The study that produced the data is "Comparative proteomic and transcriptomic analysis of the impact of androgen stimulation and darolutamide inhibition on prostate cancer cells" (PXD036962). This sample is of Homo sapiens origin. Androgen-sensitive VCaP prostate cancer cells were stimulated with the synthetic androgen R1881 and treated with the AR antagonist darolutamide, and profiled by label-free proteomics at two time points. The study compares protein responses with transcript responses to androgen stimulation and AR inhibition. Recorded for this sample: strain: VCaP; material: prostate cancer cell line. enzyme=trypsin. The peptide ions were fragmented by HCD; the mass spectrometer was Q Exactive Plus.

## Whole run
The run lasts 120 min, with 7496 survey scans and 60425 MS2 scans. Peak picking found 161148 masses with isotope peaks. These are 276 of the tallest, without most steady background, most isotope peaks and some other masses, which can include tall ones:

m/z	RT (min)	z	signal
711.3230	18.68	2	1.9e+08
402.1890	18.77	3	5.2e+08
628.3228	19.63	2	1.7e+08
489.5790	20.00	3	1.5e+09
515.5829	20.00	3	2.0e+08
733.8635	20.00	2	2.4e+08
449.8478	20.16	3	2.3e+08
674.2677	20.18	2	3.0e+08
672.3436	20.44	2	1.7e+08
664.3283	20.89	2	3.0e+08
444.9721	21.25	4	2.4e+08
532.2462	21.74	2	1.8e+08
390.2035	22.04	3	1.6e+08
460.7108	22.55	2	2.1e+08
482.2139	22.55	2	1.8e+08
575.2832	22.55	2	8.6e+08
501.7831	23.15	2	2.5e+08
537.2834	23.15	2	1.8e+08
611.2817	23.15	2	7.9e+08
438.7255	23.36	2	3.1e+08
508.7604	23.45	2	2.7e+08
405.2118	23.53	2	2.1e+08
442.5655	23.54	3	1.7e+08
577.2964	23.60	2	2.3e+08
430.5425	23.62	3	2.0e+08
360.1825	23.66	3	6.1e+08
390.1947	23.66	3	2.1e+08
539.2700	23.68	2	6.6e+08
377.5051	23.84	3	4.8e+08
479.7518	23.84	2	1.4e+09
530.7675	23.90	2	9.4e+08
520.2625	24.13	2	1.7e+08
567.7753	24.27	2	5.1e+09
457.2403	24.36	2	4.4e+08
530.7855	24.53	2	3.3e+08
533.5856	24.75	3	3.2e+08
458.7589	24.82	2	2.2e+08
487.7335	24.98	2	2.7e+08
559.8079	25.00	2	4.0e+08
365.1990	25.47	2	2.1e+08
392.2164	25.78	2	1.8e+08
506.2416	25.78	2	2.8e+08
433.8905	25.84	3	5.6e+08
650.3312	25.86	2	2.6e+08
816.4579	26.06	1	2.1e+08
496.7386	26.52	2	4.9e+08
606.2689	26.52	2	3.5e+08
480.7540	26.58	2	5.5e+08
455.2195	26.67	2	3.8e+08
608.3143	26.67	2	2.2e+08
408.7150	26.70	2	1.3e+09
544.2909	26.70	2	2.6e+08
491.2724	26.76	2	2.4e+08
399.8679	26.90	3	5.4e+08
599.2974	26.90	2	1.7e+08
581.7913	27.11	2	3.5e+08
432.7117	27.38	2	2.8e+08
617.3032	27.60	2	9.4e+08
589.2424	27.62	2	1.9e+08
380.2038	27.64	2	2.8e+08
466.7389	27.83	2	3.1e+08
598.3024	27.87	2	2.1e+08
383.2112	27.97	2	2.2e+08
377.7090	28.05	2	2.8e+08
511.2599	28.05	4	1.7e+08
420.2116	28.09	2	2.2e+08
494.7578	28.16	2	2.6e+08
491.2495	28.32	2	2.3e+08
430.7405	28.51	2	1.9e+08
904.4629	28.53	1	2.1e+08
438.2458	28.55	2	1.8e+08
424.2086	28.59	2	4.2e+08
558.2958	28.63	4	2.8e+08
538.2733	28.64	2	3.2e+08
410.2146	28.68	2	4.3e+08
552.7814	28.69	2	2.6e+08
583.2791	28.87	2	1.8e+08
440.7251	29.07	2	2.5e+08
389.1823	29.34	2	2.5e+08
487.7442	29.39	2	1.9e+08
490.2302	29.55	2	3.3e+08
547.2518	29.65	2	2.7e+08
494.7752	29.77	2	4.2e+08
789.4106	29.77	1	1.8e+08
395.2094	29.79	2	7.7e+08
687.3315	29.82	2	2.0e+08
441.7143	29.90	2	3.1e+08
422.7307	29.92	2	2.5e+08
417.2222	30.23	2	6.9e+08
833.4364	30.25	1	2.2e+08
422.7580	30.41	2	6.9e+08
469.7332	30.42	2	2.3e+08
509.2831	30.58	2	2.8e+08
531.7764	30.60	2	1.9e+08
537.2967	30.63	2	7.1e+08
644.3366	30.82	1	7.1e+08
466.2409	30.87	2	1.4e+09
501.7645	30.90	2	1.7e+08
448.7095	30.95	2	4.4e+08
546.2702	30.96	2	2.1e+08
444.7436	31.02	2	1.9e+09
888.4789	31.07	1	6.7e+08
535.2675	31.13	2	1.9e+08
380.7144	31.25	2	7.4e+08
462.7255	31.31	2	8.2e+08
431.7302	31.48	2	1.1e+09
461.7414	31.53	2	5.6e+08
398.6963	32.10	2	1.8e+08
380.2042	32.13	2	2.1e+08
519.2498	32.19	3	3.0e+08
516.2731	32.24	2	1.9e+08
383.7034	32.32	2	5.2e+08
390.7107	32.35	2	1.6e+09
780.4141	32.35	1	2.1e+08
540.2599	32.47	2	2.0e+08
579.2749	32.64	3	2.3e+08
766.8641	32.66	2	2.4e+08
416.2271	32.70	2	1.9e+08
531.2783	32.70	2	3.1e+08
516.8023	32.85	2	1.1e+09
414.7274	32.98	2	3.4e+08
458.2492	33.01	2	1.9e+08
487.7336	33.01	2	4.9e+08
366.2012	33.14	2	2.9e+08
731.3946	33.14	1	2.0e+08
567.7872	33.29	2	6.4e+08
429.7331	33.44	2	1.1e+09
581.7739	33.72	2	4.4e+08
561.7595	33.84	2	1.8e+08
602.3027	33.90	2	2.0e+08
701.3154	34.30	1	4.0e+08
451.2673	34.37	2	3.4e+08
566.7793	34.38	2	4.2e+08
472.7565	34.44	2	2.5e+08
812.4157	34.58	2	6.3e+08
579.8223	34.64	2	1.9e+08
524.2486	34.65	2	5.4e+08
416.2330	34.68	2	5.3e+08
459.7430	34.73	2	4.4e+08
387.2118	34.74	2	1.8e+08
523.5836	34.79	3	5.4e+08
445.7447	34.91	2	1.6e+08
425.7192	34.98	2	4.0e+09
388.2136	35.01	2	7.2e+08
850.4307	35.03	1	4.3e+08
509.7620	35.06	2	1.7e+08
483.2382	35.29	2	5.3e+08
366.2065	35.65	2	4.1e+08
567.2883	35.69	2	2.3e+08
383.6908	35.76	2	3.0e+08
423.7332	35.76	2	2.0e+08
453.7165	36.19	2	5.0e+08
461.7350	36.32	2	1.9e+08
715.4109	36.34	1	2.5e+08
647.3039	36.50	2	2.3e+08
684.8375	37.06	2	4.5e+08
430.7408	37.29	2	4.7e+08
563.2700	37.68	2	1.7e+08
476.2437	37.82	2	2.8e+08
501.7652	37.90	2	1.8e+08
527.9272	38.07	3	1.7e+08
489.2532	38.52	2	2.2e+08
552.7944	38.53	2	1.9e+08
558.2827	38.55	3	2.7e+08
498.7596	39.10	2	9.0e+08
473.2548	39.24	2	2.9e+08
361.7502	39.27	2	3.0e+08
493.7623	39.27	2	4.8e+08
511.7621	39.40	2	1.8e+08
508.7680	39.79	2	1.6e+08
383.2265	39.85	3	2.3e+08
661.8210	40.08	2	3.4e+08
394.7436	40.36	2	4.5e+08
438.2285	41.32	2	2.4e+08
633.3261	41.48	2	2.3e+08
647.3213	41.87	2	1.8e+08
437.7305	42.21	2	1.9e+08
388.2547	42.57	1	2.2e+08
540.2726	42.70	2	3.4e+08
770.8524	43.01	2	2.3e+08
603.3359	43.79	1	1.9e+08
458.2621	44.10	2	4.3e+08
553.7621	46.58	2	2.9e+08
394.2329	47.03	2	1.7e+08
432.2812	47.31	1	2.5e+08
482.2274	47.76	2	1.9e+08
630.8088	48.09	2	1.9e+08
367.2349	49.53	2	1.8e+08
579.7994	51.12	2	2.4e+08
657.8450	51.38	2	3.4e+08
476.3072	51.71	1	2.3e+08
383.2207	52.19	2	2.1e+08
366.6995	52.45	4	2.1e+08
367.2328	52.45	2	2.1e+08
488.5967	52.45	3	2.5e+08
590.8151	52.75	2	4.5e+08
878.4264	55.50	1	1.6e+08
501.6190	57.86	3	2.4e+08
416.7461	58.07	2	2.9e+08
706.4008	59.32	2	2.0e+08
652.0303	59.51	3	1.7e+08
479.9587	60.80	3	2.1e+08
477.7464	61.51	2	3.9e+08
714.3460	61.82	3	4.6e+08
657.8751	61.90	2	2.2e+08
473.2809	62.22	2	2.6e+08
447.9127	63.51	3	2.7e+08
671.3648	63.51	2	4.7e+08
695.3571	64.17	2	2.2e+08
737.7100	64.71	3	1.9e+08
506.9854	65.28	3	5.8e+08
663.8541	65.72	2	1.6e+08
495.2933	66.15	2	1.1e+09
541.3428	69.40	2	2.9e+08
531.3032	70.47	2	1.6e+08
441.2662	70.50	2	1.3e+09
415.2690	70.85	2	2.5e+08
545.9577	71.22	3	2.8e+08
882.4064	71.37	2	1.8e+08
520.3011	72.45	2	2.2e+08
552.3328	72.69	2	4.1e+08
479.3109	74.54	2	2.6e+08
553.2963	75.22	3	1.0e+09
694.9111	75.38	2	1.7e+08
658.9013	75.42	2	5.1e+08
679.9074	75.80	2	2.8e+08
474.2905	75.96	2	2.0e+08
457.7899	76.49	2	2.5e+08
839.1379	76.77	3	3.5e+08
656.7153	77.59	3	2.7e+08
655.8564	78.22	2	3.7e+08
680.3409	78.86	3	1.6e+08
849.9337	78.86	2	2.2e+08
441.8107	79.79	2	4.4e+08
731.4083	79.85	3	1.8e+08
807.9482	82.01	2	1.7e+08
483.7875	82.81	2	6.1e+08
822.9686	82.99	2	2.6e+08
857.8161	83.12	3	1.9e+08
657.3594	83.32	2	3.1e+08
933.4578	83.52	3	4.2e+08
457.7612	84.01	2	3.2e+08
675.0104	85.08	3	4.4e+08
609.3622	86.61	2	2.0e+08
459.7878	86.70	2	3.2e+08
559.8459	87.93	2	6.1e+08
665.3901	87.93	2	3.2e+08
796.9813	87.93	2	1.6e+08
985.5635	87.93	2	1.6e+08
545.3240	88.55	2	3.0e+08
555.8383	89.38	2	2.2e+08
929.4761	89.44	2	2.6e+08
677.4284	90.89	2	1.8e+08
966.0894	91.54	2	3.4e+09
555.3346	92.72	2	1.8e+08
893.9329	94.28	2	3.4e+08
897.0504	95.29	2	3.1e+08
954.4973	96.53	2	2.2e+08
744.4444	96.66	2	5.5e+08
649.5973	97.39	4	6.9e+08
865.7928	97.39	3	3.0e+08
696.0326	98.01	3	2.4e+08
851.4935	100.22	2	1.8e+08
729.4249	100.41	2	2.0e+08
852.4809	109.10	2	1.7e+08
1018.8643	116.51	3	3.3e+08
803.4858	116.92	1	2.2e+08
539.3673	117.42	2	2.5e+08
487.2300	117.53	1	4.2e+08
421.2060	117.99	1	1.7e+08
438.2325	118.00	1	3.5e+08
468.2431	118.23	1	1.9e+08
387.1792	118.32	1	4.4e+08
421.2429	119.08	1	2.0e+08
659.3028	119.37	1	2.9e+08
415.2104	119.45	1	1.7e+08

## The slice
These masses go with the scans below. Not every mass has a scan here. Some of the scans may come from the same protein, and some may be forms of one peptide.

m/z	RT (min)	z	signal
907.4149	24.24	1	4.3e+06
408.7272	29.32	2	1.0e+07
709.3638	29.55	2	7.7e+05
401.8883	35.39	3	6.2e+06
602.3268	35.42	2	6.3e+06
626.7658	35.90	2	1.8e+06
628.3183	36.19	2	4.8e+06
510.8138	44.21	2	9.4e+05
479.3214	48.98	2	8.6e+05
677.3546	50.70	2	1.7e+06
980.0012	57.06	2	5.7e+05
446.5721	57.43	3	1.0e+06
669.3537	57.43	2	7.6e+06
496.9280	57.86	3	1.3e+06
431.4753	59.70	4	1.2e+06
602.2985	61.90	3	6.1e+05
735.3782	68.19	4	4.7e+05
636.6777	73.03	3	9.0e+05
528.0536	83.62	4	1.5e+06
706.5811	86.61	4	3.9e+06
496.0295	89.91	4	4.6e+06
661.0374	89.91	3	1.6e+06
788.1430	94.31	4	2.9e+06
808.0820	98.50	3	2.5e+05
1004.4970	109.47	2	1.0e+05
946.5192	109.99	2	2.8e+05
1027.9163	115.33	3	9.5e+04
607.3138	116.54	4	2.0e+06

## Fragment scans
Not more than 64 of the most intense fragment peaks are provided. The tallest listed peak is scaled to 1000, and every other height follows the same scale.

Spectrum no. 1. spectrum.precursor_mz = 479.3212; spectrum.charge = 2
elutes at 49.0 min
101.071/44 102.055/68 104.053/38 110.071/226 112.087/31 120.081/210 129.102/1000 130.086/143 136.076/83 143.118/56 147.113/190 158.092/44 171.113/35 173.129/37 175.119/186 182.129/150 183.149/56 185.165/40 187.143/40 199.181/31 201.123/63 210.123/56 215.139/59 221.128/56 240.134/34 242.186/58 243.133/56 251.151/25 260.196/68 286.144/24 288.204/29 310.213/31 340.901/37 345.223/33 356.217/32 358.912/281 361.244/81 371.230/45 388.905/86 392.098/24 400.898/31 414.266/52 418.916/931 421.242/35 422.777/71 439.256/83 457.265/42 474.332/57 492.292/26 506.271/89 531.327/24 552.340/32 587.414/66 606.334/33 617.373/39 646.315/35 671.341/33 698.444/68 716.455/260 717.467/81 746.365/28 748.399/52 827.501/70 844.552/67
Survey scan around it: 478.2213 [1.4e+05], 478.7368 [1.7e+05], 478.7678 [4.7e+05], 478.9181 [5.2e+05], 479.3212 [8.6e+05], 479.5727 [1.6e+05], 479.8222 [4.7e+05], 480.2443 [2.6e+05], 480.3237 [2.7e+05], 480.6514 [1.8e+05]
Best hit: LKEILTLK [0.80]; LKEILTIK [0.20]
Mass alone cannot separate the I and L versions.
Protein: DCC-interacting protein 13-alpha (APPL1, Q9UKG1) (or a close relative)
Annotated peaks for the first candidate: 147.11 y1 +K; 260.20 y2 +L; 361.24 y3 +T; 474.33 y4 +L; 587.41 y5 +I; 716.46 y6 +E; 844.55 y7 +K; 422.78 y7^2+; 242.19 b2 +LK; 371.23 b3 +E; 698.44 b6 +ILT; 129.10 y1-H2O; 130.09 y1-NH3; 414.27 y7-NH3^2+; 102.06 immonium E

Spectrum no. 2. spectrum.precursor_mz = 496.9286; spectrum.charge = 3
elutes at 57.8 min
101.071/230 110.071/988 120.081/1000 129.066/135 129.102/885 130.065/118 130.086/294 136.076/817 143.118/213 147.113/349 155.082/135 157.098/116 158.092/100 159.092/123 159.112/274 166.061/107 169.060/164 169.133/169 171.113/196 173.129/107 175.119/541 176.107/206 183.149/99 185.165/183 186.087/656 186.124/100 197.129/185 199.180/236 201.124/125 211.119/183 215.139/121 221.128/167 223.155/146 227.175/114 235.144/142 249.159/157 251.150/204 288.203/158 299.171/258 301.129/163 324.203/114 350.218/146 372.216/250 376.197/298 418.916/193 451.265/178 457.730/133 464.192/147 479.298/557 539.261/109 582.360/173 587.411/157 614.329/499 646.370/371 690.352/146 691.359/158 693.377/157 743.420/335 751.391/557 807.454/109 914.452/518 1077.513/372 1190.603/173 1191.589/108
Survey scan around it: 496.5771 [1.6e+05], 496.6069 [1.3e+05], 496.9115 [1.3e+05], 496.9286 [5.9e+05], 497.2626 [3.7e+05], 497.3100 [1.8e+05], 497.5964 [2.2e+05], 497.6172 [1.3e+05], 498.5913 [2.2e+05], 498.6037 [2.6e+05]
Best hit: IGQLYYHYYLR [0.99]
Protein: Protein SCAI (SCAI, Q8N9R8)
Annotated peaks: 175.12 y1 +R; 288.20 y2 +L; 451.27 y3 +Y; 614.33 y4 +Y; 751.39 y5 +H; 376.20 y5^2+; 914.45 y6 +Y; 457.73 y6^2+; 1077.51 y7 +Y; 539.26 y7^2+; 1190.60 y8 +L; 171.11 b2 +IG; 299.17 b3 +Q; 158.09 y1-NH3; 143.12 a2; 464.19 int. YYH; 101.07 immonium Q; 110.07 immonium H; 136.08 immonium Y

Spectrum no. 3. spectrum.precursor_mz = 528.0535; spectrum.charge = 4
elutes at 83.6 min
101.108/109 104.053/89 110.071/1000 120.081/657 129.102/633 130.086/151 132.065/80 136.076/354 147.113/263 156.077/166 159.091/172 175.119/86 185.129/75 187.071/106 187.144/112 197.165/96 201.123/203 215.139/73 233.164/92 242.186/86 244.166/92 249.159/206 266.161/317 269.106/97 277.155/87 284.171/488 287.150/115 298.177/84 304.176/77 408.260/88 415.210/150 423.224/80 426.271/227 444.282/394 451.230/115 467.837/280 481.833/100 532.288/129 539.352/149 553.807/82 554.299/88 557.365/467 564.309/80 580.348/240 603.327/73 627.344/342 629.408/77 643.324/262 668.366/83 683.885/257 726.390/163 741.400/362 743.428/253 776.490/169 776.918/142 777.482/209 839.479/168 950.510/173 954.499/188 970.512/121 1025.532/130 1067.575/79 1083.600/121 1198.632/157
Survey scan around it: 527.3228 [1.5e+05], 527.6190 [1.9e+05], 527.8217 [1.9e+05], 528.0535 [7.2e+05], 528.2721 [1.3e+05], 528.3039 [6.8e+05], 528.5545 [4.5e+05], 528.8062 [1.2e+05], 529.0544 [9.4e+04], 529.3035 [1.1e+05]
Best hit: KLTTLADLFRPPIDLMHK [0.99]
Protein: UBX domain-containing protein 7 (UBXN7, O94888)
Annotated peaks: 147.11 y1 +K; 284.17 y2 +H; 415.21 y3 +M; 643.32 y5 +DL; 950.51 y8 +PPI; 553.81 y9^2+ +R; 627.34 y10^2+ +F; 683.89 y11^2+ +L; 741.40 y12^2+ +D; 776.92 y13^2+ +A; 242.19 b2 +KL; 444.28 b4 +TT; 557.37 b5 +L; 743.43 b7 +AD; 580.35 b10^2+ +LFR; 129.10 y1-H2O; 130.09 y1-NH3; 266.16 y2-H2O; 426.27 b4-H2O; 539.35 b5-H2O; 839.48 b8-NH3; 101.11 a1; 185.13 int. LA; 187.07 int. AD; 187.14 int. LT-CO; 215.14 int. LT; 269.11 int. MH; 304.18 int. FR; 423.22 int. PPID; 532.29 int. DLFR; 104.05 immonium M; 110.07 immonium H; 120.08 immonium F

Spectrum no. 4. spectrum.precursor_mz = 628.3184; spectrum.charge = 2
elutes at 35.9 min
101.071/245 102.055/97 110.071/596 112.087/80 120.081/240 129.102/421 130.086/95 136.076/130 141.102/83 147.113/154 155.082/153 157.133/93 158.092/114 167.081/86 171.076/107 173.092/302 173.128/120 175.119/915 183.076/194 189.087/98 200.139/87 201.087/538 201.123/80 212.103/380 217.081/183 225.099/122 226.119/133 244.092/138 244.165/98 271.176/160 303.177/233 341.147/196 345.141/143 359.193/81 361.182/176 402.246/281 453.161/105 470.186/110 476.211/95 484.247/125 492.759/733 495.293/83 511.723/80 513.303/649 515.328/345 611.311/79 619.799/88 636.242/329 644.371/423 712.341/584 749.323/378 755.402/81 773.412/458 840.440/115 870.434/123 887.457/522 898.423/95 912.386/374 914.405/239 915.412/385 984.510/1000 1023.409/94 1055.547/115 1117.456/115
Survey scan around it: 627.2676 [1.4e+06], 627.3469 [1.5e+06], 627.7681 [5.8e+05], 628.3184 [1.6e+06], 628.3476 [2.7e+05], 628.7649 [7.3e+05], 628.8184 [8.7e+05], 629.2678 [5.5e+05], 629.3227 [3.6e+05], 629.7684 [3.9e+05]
Best hit: EAAPNEELVQR [0.99]
Protein: tRNA-splicing endonuclease subunit Sen2 (TSEN2, Q8NCE0)
Annotated peaks: 175.12 y1 +R; 303.18 y2 +Q; 402.25 y3 +V; 515.33 y4 +L; 644.37 y5 +E; 773.41 y6 +E; 887.46 y7 +N; 984.51 y8 +P; 492.76 y8^2+; 1055.55 y9 +A; 201.09 b2 +EA; 158.09 y1-NH3; 755.40 y6-H2O; 870.43 y7-NH3; 484.25 y8-NH3^2+; 183.08 b2-H2O; 102.06 a1; 173.09 a2; 619.80 parent-NH3^2+; 212.10 int. PN; 244.09 int. NE; 341.15 int. PNE; 470.19 int. PNEE; 101.07 immonium Q; 112.09 immonium R-NH3

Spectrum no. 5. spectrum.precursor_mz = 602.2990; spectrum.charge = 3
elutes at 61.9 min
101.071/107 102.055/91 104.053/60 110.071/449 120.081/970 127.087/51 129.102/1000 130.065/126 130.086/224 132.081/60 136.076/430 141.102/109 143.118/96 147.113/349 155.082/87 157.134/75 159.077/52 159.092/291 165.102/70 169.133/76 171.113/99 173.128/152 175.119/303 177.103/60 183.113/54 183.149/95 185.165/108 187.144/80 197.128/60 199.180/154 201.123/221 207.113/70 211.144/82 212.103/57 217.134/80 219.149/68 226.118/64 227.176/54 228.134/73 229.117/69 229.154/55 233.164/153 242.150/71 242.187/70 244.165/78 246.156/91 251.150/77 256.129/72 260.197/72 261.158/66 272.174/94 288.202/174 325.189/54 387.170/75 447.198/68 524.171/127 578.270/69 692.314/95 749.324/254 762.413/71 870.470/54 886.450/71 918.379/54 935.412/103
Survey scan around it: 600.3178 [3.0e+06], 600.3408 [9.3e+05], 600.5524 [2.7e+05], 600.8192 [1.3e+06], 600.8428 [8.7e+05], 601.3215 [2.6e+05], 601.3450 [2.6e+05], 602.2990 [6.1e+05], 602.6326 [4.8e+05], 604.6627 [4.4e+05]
Best hit: LKPGTMIEWGNNW(diox)AR [0.90]
Protein: Protein NipSnap homolog 1 (NIPSNAP1, Q9BPW8)
Annotated peaks: 175.12 y1 +R; 246.16 y2 +A; 578.27 y4 +NW(diox); 692.31 y5 +N; 749.32 y6 +G; 935.41 y7 +W; 242.19 b2 +LK; 870.47 b8; 447.20 y3-NH3; 918.38 y7-NH3; 102.06 immonium E; 104.05 immonium M; 159.09 immonium W

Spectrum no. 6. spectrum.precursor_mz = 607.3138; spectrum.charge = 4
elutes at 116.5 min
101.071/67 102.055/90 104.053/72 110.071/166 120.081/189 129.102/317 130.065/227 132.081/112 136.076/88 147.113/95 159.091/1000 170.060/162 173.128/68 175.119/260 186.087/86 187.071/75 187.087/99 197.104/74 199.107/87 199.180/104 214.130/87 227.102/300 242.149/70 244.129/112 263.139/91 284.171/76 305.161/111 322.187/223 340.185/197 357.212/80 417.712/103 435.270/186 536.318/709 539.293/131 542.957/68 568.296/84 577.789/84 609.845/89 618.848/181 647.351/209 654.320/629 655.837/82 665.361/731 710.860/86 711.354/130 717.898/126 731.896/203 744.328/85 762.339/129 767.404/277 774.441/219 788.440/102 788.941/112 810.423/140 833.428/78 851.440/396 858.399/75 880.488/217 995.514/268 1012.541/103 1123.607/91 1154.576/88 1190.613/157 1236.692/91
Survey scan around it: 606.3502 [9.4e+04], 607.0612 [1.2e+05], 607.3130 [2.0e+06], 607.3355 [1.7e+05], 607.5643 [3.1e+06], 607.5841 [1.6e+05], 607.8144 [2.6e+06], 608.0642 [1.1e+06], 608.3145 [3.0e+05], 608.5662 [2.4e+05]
Best hit: QYGEVANLLQGVMNVLEHFHK [0.90]
Protein: Vacuolar protein sorting-associated protein 53 homolog (VPS53, Q5VIR6)
Annotated peaks: 147.11 y1 +K; 284.17 y2 +H; 568.30 y4 +HF; 810.42 y6 +LE; 1154.58 y9 +MNV; 577.79 y9^2+; 655.84 y11^2+ +GV; 762.34 b7; 129.10 y1-H2O; 710.86 y12-H2O^2+; 711.35 y12-NH3^2+; 767.40 y13-H2O^2+; 744.33 b7-H2O; 858.40 b8-NH3; 101.07 a1; 102.06 immonium E; 104.05 immonium M; 110.07 immonium H; 120.08 immonium F; 136.08 immonium Y

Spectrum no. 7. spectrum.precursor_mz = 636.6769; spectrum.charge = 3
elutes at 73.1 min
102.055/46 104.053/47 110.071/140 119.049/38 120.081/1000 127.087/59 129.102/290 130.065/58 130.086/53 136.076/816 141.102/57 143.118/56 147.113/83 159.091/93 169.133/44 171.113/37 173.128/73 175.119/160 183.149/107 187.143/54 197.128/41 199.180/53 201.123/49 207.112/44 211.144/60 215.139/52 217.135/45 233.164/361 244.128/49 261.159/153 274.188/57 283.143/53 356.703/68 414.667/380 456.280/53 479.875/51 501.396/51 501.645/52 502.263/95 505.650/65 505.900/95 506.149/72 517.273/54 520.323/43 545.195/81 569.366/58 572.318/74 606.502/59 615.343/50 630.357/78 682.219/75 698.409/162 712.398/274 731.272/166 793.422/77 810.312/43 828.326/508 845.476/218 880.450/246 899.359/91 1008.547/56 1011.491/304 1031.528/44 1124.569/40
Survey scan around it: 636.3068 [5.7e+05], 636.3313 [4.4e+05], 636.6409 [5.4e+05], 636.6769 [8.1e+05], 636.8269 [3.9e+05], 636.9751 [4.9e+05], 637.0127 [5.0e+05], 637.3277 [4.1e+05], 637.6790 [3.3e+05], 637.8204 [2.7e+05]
Best hit: GLVHIWQAGSFPITPER [0.90]
Protein: Alsin (ALS2, Q96Q42)
Annotated peaks: 175.12 y1 +R; 502.26 y4 +TPE; 615.34 y5 +I; 712.40 y6 +P; 356.70 y6^2+; 171.11 b2 +GL; 520.32 b5 +VHI; 143.12 a2; 102.06 immonium E; 110.07 immonium H; 120.08 immonium F; 159.09 immonium W

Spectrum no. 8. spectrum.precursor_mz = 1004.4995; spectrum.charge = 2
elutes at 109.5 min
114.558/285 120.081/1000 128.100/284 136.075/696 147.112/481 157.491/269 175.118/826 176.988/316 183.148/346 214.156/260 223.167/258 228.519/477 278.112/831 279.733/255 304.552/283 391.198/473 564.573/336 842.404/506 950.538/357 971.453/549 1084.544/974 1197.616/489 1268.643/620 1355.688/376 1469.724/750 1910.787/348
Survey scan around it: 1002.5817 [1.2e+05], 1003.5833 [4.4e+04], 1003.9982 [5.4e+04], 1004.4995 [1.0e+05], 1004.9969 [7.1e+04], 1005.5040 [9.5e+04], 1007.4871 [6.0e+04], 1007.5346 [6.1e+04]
Best hit: YNLM(ox)NSAIIEMFEFIR selected as M+1 [0.99]
Protein: Serine/threonine-protein phosphatase 4 regulatory subunit 3A (PPP4R3A, Q6IN85)
Annotated peaks: 175.12 y1 +R; 842.40 y6; 971.45 y7 +E; 1084.54 y8 +I; 1197.62 y9 +I; 1268.64 y10 +A; 1355.69 y11 +S; 1469.72 y12 +N; 278.11 b2 +YN; 391.20 b3 +L; 120.08 immonium F; 136.08 immonium Y

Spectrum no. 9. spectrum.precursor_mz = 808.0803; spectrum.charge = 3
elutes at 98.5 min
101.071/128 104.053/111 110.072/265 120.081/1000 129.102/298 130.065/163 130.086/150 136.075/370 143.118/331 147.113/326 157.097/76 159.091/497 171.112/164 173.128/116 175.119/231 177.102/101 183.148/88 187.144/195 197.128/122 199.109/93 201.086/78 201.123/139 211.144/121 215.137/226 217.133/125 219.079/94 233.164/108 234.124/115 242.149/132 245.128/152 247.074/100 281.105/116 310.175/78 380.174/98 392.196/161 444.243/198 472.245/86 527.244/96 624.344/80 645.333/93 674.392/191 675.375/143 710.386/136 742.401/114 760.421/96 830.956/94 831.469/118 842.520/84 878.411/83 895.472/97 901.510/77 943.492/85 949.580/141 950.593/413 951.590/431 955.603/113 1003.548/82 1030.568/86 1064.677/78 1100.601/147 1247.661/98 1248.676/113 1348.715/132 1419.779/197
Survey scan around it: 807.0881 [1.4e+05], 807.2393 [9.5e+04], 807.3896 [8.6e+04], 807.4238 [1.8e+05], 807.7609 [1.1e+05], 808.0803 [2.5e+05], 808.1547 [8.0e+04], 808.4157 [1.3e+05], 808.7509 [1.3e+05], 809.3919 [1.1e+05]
Best hit: MDWSIEAAVATFAQARPPGIYK [0.99]
Protein: mRNA-capping enzyme (RNGTT, O60942)
Annotated peaks: 147.11 y1 +K; 310.18 y2 +Y; 674.39 y6; 901.51 y8 +AR; 1100.60 y10 +AQ; 1247.66 y11 +F; 624.34 y11^2+; 1348.72 y12 +T; 1419.78 y13 +A; 710.39 y13^2+; 830.96 y16^2+ +AAV; 895.47 y17^2+ +E; 247.07 b2 +MD; 129.10 y1-H2O; 130.09 y1-NH3; 943.49 y18-NH3^2+; 219.08 a2; 242.15 int. AAV; 101.07 immonium Q; 104.05 immonium M; 120.08 immonium F; 136.08 immonium Y; 159.09 immonium W

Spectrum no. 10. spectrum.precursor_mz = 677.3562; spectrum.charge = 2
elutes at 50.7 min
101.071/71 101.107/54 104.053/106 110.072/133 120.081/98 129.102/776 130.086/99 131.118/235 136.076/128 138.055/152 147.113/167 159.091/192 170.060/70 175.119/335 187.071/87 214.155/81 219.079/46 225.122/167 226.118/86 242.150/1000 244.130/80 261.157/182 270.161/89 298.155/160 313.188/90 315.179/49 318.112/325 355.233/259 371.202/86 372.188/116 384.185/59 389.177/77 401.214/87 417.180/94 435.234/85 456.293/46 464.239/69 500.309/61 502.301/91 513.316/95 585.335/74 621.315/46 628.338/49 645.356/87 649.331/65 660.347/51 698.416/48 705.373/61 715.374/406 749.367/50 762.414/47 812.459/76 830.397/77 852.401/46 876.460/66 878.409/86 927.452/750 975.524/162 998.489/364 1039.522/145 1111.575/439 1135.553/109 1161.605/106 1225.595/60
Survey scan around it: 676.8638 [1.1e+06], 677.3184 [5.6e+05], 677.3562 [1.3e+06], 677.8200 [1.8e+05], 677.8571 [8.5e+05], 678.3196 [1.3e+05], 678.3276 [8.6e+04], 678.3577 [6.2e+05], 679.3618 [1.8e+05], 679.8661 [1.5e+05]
Best hit: KWYNLM(ox)IQNK [0.99]
Protein: Succinate-semialdehyde dehydrogenase, mitochondrial (ALDH5A1, P51649)
Annotated peaks: 147.11 y1 +K; 261.16 y2 +N; 502.30 y4 +IQ; 649.33 y5 +M(ox); 762.41 y6 +L; 876.46 y7 +N; 1039.52 y8 +Y; 1225.60 y9 +W; 315.18 b2 +KW; 705.37 b5 +YNL; 852.40 b6 +M(ox); 129.10 y1-H2O; 130.09 y1-NH3; 244.13 y2-NH3; 371.20 y3-H2O; 372.19 y3-NH3; 585.34 y5-CH4SO; 698.42 y6-CH4SO; 812.46 y7-CH4SO; 975.52 y8-CH4SO; 1161.61 y9-CH4SO; 298.16 b2-NH3; 101.11 a1; 645.36 parent-CH4SO^2+; 101.07 immonium Q; 104.05 immonium M; 136.08 immonium Y; 159.09 immonium W
Likely co-fragmented peptide: IQIAPDSGGLPER (2+, m/z 676.86): 175.12 y1; 242.15 b2; 355.23 b3; 401.21 y3; 628.34 y6; 715.37 y7; 830.40 y8; 927.45 y9; 998.49 y10; 1111.58 y11

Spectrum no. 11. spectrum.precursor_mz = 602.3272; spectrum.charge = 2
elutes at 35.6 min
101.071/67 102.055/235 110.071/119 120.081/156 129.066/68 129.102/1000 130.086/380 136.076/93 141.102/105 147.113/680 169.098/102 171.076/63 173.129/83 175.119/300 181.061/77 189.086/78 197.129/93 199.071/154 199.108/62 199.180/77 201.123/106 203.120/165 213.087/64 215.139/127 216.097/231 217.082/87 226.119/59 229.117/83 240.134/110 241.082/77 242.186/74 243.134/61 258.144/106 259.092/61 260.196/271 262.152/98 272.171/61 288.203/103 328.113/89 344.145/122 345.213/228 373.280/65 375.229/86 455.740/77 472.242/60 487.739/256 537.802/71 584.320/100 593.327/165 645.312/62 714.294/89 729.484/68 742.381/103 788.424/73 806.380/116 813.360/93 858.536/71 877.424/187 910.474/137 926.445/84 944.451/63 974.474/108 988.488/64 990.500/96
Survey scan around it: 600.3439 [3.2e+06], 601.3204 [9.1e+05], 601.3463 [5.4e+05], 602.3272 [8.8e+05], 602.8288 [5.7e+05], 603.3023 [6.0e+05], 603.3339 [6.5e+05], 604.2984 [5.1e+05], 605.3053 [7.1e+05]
Best hit: ESEEKEVLLK [0.99]
Protein: Serine/threonine-protein phosphatase 4 regulatory subunit 3A (PPP4R3A, Q6IN85)
Annotated peaks: 147.11 y1 +K; 260.20 y2 +L; 373.28 y3 +L; 729.48 y6 +KEV; 858.54 y7 +E; 537.80 y9^2+ +SE; 217.08 b2 +ES; 944.45 b8; 129.10 y1-H2O; 130.09 y1-NH3; 242.19 y2-H2O; 199.07 b2-H2O; 328.11 b3-H2O; 714.29 b6-H2O; 813.36 b7-H2O; 926.45 b8-H2O; 102.06 a1; 189.09 a2; 593.33 parent-H2O^2+

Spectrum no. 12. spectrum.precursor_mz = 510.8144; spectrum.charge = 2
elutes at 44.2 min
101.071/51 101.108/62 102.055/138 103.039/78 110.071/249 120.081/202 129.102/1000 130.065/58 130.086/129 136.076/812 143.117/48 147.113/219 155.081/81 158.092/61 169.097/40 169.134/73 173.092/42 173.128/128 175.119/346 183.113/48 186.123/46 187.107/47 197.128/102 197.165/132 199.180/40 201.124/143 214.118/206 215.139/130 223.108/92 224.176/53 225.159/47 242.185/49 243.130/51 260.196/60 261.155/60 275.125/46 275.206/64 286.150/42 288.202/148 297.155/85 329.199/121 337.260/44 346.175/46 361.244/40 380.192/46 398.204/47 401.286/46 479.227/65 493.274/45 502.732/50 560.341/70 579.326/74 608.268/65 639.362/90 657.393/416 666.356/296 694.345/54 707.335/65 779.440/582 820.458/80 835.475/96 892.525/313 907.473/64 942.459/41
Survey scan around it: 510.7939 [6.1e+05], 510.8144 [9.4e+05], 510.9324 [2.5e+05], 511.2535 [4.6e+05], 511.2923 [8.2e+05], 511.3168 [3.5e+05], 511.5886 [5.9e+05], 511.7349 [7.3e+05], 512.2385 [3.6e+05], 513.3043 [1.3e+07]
Best hit: KLLSYIQR [0.99]
Protein: Deoxynucleoside triphosphate triphosphohydrolase SAMHD1 (SAMHD1, Q9Y3Z3)
Annotated peaks: 175.12 y1 +R; 579.33 y4 +YIQ; 666.36 y5 +S; 779.44 y6 +L; 892.53 y7 +L; 242.19 b2 +KL; 158.09 y1-NH3; 286.15 y2-NH3; 224.18 b2-H2O; 225.16 b2-NH3; 337.26 b3-H2O; 101.11 a1; 101.07 immonium Q; 136.08 immonium Y
Likely co-fragmented peptide: LSYPAQTLK (2+, m/z 510.79): 147.11 y1; 201.12 b2; 260.20 y2; 361.24 y3; 560.34 y5; 657.39 y6; 820.46 y7

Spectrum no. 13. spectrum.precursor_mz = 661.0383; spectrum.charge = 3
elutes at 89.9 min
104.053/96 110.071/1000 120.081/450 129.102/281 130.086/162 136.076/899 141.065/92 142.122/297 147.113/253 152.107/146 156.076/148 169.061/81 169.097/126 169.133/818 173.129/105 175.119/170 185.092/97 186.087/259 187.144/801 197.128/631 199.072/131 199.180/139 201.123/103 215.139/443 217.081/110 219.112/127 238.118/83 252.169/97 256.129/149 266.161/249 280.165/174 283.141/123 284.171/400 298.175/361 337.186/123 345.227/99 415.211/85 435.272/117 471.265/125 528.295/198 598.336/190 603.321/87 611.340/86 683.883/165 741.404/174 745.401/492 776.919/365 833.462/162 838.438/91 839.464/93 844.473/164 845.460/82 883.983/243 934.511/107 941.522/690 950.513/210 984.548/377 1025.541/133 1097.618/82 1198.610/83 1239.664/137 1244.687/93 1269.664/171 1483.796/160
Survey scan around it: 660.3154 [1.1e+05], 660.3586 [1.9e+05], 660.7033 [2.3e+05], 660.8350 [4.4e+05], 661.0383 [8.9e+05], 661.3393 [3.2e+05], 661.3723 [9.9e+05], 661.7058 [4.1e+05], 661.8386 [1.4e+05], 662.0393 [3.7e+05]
Relative to scan 3, the neutral mass is about 128.09 Da lighter. The peaks in common include that scan's y1, y2, y3, y8, y11^2+, y12^2+ and y13^2+.
Best hit: LTTLADLFRPPIDLMHK [0.99]
Protein: UBX domain-containing protein 7 (UBXN7, O94888)
Annotated peaks: 147.11 y1 +K; 284.17 y2 +H; 415.21 y3 +M; 528.30 y4 +L; 950.51 y8; 683.88 y11^2+ +LFR; 741.40 y12^2+ +D; 776.92 y13^2+ +A; 833.46 y14^2+ +L; 883.98 y15^2+ +T; 934.51 y16^2+ +T; 215.14 b2 +LT; 129.10 y1-H2O; 130.09 y1-NH3; 266.16 y2-H2O; 197.13 b2-H2O; 298.18 b3-H2O; 187.14 a2; 104.05 immonium M; 110.07 immonium H; 120.08 immonium F
Likely co-fragmented peptide: ESYPVFYLFR (2+, m/z 660.84): 175.12 y1; 217.08 b2; 435.27 y3; 598.34 y4; 745.40 y5; 844.47 y6; 941.52 y7

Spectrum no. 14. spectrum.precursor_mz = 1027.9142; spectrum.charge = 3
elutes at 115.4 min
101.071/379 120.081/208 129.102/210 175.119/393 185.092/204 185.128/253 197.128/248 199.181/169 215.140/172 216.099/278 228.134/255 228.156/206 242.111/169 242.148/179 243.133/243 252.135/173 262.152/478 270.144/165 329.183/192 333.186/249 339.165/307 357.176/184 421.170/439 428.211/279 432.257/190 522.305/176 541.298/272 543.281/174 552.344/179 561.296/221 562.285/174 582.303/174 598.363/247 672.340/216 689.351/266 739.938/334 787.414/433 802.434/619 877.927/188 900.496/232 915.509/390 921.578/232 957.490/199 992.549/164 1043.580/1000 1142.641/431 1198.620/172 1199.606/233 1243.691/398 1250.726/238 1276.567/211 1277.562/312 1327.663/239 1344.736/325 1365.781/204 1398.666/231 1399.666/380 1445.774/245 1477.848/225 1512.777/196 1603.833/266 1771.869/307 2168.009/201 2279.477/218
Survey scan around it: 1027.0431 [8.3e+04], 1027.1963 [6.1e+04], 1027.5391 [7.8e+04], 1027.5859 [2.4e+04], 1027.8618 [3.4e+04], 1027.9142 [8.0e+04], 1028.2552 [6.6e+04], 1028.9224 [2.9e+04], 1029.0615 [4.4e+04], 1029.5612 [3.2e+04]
Best hit: SQILRPLLSLEN(deam)LGTTTTVQLLQEVASR [0.60]; SQILRPLLSLENLGTTTTVQLLQEVASR selected as M+1 [0.30]
The extra dalton could be deamidation or an isotope peak.
Protein: Alsin (ALS2, Q96Q42)
Annotated peaks for the first candidate: 175.12 y1 +R; 262.15 y2 +S; 333.19 y3 +A; 432.26 y4 +V; 561.30 y5 +E; 689.35 y6 +Q; 802.43 y7 +L; 915.51 y8 +L; 1043.58 y9 +Q; 522.31 y9^2+; 1142.64 y10 +V; 1243.69 y11 +T; 1344.74 y12 +T; 1445.77 y13 +T; 1603.83 y15 +GT; 216.10 b2 +SQ; 329.18 b3 +I; 598.36 b5 +LR; 921.58 b8 +PLL; 1250.73 b11 +SLE; 1365.78 b12 +N(deam); 739.94 b13^2+ +L; 543.28 y5-H2O; 672.34 y6-NH3; 552.34 b10-H2O^2+; 228.13 int. VQ; 242.15 int. QI; 243.13 int. LE; 339.17 int. QEV-H2O; 357.18 int. QEV; 428.21 int. QEVA; 101.07 immonium Q

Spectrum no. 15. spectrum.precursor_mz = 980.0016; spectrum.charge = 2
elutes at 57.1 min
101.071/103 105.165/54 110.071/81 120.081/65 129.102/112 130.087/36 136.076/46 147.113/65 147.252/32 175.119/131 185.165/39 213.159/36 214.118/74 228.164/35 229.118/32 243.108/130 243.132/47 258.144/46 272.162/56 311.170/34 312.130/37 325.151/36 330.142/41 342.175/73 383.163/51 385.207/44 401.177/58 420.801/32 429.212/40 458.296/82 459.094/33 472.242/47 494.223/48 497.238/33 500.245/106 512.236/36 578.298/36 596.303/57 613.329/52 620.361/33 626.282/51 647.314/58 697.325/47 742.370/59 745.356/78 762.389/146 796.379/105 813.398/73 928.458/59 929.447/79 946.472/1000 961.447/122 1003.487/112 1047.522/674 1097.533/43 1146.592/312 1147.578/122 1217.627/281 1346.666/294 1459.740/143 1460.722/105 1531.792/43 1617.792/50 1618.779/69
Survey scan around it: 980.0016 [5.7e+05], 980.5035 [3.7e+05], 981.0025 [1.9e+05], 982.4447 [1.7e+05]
Best hit: VNQSALEAVTPSPSFQQR [0.99]
Protein: DCC-interacting protein 13-alpha (APPL1, Q9UKG1)
Annotated peaks: 175.12 y1 +R; 578.30 y4 +FQQ; 762.39 y6 +PS; 946.47 y8 +PS; 1047.52 y9 +T; 1146.59 y10 +V; 1217.63 y11 +A; 1346.67 y12 +E; 1459.74 y13 +L; 214.12 b2 +VN; 342.18 b3 +Q; 429.21 b4 +S; 500.25 b5 +A; 613.33 b6 +L; 742.37 b7 +E; 745.36 y6-NH3; 928.46 y8-H2O; 929.45 y8-NH3; 325.15 b3-NH3; 596.30 b6-NH3; 796.38 b8-NH3; 243.11 int. NQ; 243.13 int. LE; 272.16 int. SAL; 312.13 int. NQS-H2O; 330.14 int. NQS; 385.21 int. ALEA; 401.18 int. NQSA; 101.07 immonium Q; 120.08 immonium F

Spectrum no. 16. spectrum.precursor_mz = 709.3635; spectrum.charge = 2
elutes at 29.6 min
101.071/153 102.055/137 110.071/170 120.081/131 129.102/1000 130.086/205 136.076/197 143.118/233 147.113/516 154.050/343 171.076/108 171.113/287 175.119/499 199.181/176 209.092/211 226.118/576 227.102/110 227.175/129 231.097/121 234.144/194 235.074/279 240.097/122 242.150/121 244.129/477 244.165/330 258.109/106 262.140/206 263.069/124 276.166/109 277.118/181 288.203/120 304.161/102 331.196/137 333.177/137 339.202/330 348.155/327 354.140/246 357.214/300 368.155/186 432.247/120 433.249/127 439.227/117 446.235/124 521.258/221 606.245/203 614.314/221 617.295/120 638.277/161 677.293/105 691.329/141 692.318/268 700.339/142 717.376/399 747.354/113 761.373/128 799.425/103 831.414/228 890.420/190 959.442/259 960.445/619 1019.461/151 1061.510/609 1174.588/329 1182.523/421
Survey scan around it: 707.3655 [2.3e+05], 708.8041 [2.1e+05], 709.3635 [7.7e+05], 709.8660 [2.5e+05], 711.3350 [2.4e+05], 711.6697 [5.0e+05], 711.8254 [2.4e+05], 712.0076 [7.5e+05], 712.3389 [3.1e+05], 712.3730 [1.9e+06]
Best hit: DKITENPVSTGEK [0.99]
Protein: ICOS ligand (ICOSLG, O75144)
Annotated peaks: 147.11 y1 +K; 333.18 y3 +GE; 521.26 y5 +ST; 717.38 y7 +PV; 831.41 y8 +N; 960.45 y9 +E; 1061.51 y10 +T; 1174.59 y11 +I; 244.13 b2 +DK; 357.21 b3 +I; 129.10 y1-H2O; 130.09 y1-NH3; 700.34 y7-NH3; 226.12 b2-H2O; 227.10 b2-NH3; 339.20 b3-H2O; 102.06 immonium E

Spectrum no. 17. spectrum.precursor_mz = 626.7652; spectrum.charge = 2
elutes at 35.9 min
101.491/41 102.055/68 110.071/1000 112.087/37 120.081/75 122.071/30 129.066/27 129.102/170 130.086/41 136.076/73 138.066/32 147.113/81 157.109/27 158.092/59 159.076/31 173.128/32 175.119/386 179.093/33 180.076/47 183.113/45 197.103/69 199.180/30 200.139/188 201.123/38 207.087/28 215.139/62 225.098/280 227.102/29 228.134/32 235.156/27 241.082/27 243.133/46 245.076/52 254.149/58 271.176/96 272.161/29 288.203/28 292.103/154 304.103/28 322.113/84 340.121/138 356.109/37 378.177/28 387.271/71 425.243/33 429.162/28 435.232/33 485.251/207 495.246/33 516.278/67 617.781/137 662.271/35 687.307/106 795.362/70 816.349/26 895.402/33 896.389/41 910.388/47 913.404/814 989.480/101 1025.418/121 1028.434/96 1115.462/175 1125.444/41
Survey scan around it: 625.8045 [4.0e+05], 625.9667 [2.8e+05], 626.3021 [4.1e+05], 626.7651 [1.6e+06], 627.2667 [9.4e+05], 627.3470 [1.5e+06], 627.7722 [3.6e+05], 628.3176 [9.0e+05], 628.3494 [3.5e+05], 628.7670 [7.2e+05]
Best hit: HSDPESDFYR [0.99]
Protein: STAGA complex 65 subunit gamma (SUPT7L, O94864)
Annotated peaks: 175.12 y1 +R; 485.25 y3 +FY; 687.31 y5 +SD; 816.35 y6 +E; 913.40 y7 +P; 1028.43 y8 +D; 1115.46 y9 +S; 225.10 b2 +HS; 340.12 b3 +D; 157.11 y1-H2O; 158.09 y1-NH3; 895.40 y7-H2O; 207.09 b2-H2O; 322.11 b3-H2O; 197.10 a2; 227.10 int. PE; 429.16 int. SDPE; 102.06 immonium E; 110.07 immonium H; 112.09 immonium R-NH3; 120.08 immonium F; 136.08 immonium Y

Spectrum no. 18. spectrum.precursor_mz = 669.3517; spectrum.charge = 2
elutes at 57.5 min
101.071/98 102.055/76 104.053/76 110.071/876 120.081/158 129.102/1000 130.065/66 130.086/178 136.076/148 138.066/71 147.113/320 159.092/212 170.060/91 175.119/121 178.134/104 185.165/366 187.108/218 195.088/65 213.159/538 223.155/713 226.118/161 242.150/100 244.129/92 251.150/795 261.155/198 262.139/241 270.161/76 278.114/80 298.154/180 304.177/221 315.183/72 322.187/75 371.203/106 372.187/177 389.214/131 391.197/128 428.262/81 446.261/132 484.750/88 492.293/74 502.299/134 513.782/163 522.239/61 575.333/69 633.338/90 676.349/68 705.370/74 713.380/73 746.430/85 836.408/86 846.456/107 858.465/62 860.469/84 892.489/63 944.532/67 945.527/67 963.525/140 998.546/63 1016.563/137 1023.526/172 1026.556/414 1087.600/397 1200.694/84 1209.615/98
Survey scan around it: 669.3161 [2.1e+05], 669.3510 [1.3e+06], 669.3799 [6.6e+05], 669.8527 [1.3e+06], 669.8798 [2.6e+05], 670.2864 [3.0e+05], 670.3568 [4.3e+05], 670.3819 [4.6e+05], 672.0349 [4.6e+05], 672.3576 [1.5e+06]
Against scan 10, the neutral mass is about 16.01 Da lighter. Shared peaks include scan 10's b2, b5, y1, y2 and y4. Shifted by that mass: that scan's b6 to 836.41, y7 to 860.47, y8 to 1023.53.
Best hit: KWYNLMIQNK [0.90]
Protein: Succinate-semialdehyde dehydrogenase, mitochondrial (ALDH5A1, P51649)
Annotated peaks: 147.11 y1 +K; 261.16 y2 +N; 389.21 y3 +Q; 502.30 y4 +I; 633.34 y5 +M; 746.43 y6 +L; 860.47 y7 +N; 1023.53 y8 +Y; 1209.62 y9 +W; 315.18 b2 +KW; 705.37 b5 +YNL; 836.41 b6 +M; 129.10 y1-H2O; 130.09 y1-NH3; 244.13 y2-NH3; 371.20 y3-H2O; 372.19 y3-NH3; 298.15 b2-NH3; 391.20 int. YNL; 522.24 int. YNLM; 101.07 immonium Q; 104.05 immonium M; 136.08 immonium Y; 159.09 immonium W
Likely co-fragmented peptide: HLAGLGLTEAIDK (2+, m/z 669.38): 251.15 b2; 262.14 y2; 322.19 b3; 446.26 y4; 492.29 b5; 676.35 y6; 846.46 y8; 892.49 b9; 963.53 b10; 1016.56 y10; 1087.60 y11

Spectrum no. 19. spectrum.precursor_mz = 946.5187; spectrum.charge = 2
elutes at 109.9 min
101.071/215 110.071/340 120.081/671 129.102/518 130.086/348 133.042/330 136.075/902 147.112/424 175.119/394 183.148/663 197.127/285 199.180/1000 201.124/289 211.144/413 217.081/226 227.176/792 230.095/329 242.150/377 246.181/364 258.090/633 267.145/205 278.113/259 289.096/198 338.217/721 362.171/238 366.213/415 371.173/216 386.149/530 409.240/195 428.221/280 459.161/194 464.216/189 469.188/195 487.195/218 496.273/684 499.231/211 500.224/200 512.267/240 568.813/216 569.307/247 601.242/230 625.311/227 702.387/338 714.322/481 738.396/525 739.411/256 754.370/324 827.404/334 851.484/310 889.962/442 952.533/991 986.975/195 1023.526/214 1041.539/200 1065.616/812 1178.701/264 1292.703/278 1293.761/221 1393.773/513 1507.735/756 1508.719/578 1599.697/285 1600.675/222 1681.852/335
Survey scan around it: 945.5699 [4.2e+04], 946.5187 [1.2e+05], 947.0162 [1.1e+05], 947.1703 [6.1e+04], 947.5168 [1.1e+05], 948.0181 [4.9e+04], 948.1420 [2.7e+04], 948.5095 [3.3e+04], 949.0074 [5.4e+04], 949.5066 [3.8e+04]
Best hit: LPC(cam)QTNIITILESYVK [0.99]
Protein: MSL complex subunit 3 (MSL3, Q8N5Y2)
Annotated peaks: 147.11 y1 +K; 246.18 y2 +V; 409.24 y3 +Y; 496.27 y4 +S; 625.31 y5 +E; 738.40 y6 +L; 851.48 y7 +I; 952.53 y8 +T; 1065.62 y9 +I; 1178.70 y10 +I; 1393.77 y12 +TN; 1681.85 y14 +C(cam)Q; 889.96 y15^2+ +P; 211.14 b2 +LP; 371.17 b3 +C(cam); 499.23 b4 +Q; 714.32 b6 +TN; 827.40 b7 +I; 1041.54 b9 +IT; 129.10 y1-H2O; 130.09 y1-NH3; 1023.53 b9-H2O; 183.15 a2; 199.18 int. II-CO; 217.08 int. ES; 227.18 int. II; 230.10 int. PC(cam)-CO; 258.09 int. PC(cam); 289.10 int. C(cam)Q; 386.15 int. PC(cam)Q; 487.20 int. PC(cam)QT; 101.07 immonium Q; 133.04 immonium C(cam); 136.08 immonium Y

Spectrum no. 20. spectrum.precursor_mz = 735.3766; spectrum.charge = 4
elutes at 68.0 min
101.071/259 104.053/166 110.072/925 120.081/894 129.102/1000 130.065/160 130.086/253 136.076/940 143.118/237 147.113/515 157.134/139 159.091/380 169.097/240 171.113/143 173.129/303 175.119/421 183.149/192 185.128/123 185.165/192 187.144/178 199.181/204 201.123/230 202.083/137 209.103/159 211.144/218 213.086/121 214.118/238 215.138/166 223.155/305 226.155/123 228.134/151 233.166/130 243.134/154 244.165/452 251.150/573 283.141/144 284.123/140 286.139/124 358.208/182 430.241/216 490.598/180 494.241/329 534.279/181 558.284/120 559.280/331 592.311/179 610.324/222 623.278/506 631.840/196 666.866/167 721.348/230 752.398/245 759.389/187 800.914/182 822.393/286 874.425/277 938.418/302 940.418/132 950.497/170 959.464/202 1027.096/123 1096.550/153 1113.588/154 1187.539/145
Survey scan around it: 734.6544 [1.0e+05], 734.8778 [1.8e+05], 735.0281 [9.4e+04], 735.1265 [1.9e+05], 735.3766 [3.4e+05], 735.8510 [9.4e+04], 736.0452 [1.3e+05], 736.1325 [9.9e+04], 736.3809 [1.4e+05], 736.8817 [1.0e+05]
Best hit: HLTTSITTLNHLHMLAGGVDSLEAM(ox)TR selected as M+3 [0.90]
Protein: Vacuolar protein sorting-associated protein 53 homolog (VPS53, Q5VIR6)
Annotated peaks: 175.12 y1 +R; 494.24 y4 +AM(ox)T; 623.28 y5 +E; 938.42 y8 +DSL; 251.15 b2 +HL; 610.32 b11^2+; 666.87 b12^2+ +L; 490.60 b13^3+ +H; 800.91 b14^2+ +M; 534.28 b14^3+; 430.24 y4-CH4SO; 559.28 y5-CH4SO; 874.43 y8-CH4SO; 223.16 a2; 214.12 int. GGV; 104.05 immonium M; 110.07 immonium H

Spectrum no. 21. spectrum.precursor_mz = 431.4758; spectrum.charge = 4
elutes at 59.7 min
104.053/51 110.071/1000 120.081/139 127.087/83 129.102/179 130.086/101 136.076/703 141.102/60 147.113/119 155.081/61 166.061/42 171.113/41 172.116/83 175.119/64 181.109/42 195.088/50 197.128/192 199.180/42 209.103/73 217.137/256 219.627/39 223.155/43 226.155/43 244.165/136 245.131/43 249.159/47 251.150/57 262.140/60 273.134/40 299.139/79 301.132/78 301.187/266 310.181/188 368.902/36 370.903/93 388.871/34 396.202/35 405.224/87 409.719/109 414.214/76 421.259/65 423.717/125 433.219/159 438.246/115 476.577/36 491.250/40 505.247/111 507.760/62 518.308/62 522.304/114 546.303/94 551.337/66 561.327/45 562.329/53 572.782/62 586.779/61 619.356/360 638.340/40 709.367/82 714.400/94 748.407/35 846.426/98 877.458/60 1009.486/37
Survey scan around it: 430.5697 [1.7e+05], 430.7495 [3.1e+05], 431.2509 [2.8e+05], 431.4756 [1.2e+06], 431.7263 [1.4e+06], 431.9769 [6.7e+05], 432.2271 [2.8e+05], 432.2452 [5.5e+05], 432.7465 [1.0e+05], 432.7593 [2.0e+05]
Best hit: (pyro)-QLAHIYHYYIHGPK [0.99]
Protein: Structural maintenance of chromosomes flexible hinge domain-containing protein 1 (SMCHD1, A6NHR9)
Annotated peaks: 147.11 y1 +K; 244.17 y2 +P; 301.19 y3 +G; 438.25 y4 +H; 219.63 y4^2+; 714.40 y6 +YI; 877.46 y7 +Y; 507.76 y8^2+ +H; 476.58 y11^3+ +HIY; 433.22 b4; 546.30 b5 +I; 709.37 b6 +Y; 846.43 b7 +H; 423.72 b7^2+; 1009.49 b8 +Y; 505.25 b8^2+; 586.78 b9^2+ +Y; 129.10 y1-H2O; 130.09 y1-NH3; 226.16 y2-H2O; 197.13 a2; 405.22 a4; 518.31 a5; 127.09 int. GP-CO; 155.08 int. GP; 181.11 int. AH-CO; 195.09 int. HG; 209.10 int. AH; 223.16 int. HI-CO; 251.15 int. HI; 273.13 int. YH-CO; 301.13 int. YH; 414.21 int. HIY; 110.07 immonium H; 136.08 immonium Y

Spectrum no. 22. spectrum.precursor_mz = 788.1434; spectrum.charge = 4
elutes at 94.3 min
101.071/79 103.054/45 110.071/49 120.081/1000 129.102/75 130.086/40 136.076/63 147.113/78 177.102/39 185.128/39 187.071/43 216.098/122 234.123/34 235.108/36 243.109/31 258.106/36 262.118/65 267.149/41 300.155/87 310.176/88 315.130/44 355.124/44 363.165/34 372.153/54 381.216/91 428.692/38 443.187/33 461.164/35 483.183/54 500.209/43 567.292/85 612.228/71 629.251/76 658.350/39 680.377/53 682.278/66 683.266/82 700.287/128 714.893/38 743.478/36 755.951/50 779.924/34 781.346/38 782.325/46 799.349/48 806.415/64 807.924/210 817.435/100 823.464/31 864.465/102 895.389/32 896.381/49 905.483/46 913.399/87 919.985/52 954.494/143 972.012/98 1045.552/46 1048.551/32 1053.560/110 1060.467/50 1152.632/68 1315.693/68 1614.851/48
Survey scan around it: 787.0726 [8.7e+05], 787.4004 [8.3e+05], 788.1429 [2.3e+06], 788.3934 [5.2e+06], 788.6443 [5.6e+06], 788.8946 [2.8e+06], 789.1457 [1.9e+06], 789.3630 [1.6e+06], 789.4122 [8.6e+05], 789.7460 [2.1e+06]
Best hit: QENQEAVGGFFSQIGELYVVHHLWAYK [0.99]
Protein: Protein NipSnap homolog 1 (NIPSNAP1, Q9BPW8)
Annotated peaks: 147.11 y1 +K; 310.18 y2 +Y; 381.22 y3 +A; 567.29 y4 +W; 680.38 y5 +L; 817.44 y6 +H; 954.49 y7 +H; 1053.56 y8 +V; 1152.63 y9 +V; 1315.69 y10 +Y; 658.35 y10^2+; 714.89 y11^2+ +L; 1614.85 y13 +GE; 807.92 y13^2+; 864.47 y14^2+ +I; 972.01 y16^2+ +SQ; 1045.55 y17^2+ +F; 258.11 b2 +QE; 372.15 b3 +N; 500.21 b4 +Q; 629.25 b5 +E; 700.29 b6 +A; 913.40 b9 +VGG; 1060.47 b10 +F; 129.10 y1-H2O; 130.09 y1-NH3; 919.99 y15-NH3^2+; 355.12 b3-NH3; 483.18 b4-NH3; 612.23 b5-NH3; 682.28 b6-H2O; 683.27 b6-NH3; 781.35 b7-H2O; 782.33 b7-NH3; 895.39 b9-H2O; 896.38 b9-NH3; 101.07 a1; 187.07 int. GE; 216.10 int. SQ; 235.11 int. FS; 243.11 int. NQ; 262.12 int. GGF; 300.16 int. EAV; 363.17 int. FSQ; 443.19 int. NQEA; 110.07 immonium H; 120.08 immonium F; 136.08 immonium Y

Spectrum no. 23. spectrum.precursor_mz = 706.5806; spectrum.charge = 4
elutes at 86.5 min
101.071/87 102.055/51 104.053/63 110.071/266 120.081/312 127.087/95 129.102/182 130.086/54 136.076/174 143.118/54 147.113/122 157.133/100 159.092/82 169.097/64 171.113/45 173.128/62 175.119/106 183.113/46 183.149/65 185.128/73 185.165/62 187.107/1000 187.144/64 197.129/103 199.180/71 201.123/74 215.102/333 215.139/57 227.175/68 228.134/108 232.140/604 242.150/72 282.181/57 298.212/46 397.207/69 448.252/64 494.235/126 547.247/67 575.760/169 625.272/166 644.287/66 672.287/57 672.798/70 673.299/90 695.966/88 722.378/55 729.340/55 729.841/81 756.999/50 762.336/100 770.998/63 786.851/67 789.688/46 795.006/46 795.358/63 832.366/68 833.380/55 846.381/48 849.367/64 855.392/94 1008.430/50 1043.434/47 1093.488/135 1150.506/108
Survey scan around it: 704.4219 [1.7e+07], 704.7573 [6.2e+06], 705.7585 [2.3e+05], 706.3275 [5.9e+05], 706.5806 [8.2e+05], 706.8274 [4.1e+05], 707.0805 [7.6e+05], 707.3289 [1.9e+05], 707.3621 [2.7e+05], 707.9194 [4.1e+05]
Best hit: VLC(cam)VQIAGLC(cam)HDLGHGPFSHMFDGR [0.90]
Protein: Deoxynucleoside triphosphate triphosphohydrolase SAMHD1 (SAMHD1, Q9Y3Z3)
Annotated peaks: 175.12 y1 +R; 232.14 y2 +G; 494.24 y4 +FD; 625.27 y5 +M; 762.34 y6 +H; 849.37 y7 +S; 1093.49 y9 +PF; 547.25 y9^2+; 1150.51 y10 +G; 575.76 y10^2+; 644.29 y11^2+ +H; 672.80 y12^2+ +G; 729.34 y13^2+ +L; 786.85 y14^2+ +D; 846.38 y15-H2O^2+; 185.17 a2; 242.15 int. IAG; 101.07 immonium Q; 104.05 immonium M; 110.07 immonium H; 120.08 immonium F; 673.30 y12^2+ isotope; 729.84 y13^2+ isotope

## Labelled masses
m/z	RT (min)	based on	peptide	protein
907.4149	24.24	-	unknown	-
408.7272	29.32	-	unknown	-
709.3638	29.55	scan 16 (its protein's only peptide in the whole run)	DKITENPVSTGEK	ICOSLG (rests on one peptide)
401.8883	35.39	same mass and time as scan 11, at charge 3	ESEEKEVLLK	PPP4R3A
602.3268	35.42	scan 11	ESEEKEVLLK	PPP4R3A
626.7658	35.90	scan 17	HSDPESDFYR	SUPT7L
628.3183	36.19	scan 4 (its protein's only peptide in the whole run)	EAAPNEELVQR	TSEN2 (rests on one peptide)
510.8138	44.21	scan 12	KLLSYIQR	SAMHD1
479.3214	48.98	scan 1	LKEILTLK (I or L uncertain)	APPL1 (or a close relative)
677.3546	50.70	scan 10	KWYNLM(ox)IQNK	ALDH5A1
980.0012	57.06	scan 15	VNQSALEAVTPSPSFQQR	APPL1
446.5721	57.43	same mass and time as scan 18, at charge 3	KWYNLMIQNK	ALDH5A1
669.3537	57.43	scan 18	KWYNLMIQNK	ALDH5A1
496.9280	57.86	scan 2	IGQLYYHYYLR	SCAI
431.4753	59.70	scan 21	(pyro)-QLAHIYHYYIHGPK	SMCHD1
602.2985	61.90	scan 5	LKPGTMIEWGNNW(diox)AR	NIPSNAP1
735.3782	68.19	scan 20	HLTTSITTLNHLHMLAGGVDSLEAM(ox)TR selected as M+3	VPS53
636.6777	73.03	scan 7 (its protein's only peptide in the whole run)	GLVHIWQAGSFPITPER	ALS2 (rests on one peptide)
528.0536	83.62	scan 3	KLTTLADLFRPPIDLMHK	UBXN7
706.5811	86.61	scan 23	VLC(cam)VQIAGLC(cam)HDLGHGPFSHMFDGR	SAMHD1
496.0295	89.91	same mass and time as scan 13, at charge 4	LTTLADLFRPPIDLMHK	UBXN7
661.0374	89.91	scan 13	LTTLADLFRPPIDLMHK	UBXN7
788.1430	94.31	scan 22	QENQEAVGGFFSQIGELYVVHHLWAYK	NIPSNAP1
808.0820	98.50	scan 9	MDWSIEAAVATFAQARPPGIYK	RNGTT
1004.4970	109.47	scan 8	YNLM(ox)NSAIIEMFEFIR selected as M+1	PPP4R3A
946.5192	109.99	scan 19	LPC(cam)QTNIITILESYVK	MSL3
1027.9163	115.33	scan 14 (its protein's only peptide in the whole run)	SQILRPLLSLEN(deam)LGTTTTVQLLQEVASR (uncertain)	ALS2 (rests on one peptide)
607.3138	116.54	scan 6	QYGEVANLLQGVMNVLEHFHK	VPS53

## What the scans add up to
- Scans 1 and 15: 2 peptides of DCC-interacting protein 13-alpha (APPL1, Q9UKG1). These scans cover residues 123-130 and 390-407 of its 709 residues. 1 of the peptides could also come from a close relative.
- Scans 3 and 13: 2 peptides of UBX domain-containing protein 7 (UBXN7, O94888). These scans cover residues 134-151 of its 489 residues.
- Scans 5 and 22: 2 peptides of Protein NipSnap homolog 1 (NIPSNAP1, Q9BPW8). These scans cover residues 192-206 and 212-238 of its 284 residues.
- Scans 6 and 20: 2 peptides of Vacuolar protein sorting-associated protein 53 homolog (VPS53, Q5VIR6). These scans cover residues 141-167 and 170-190 of its 832 residues.
- Scans 7 and 14: 2 peptides of Alsin (ALS2, Q96Q42). These scans cover residues 18-34 and 714-741 of its 1657 residues.
- Scans 8 and 11: 2 peptides of Serine/threonine-protein phosphatase 4 regulatory subunit 3A (PPP4R3A, Q6IN85). These scans cover residues 594-609 and 724-733 of its 833 residues.
- Scans 12 and 23: 2 peptides of Deoxynucleoside triphosphate triphosphohydrolase SAMHD1 (SAMHD1, Q9Y3Z3). These scans cover residues 99-106 and 196-220 of its 626 residues.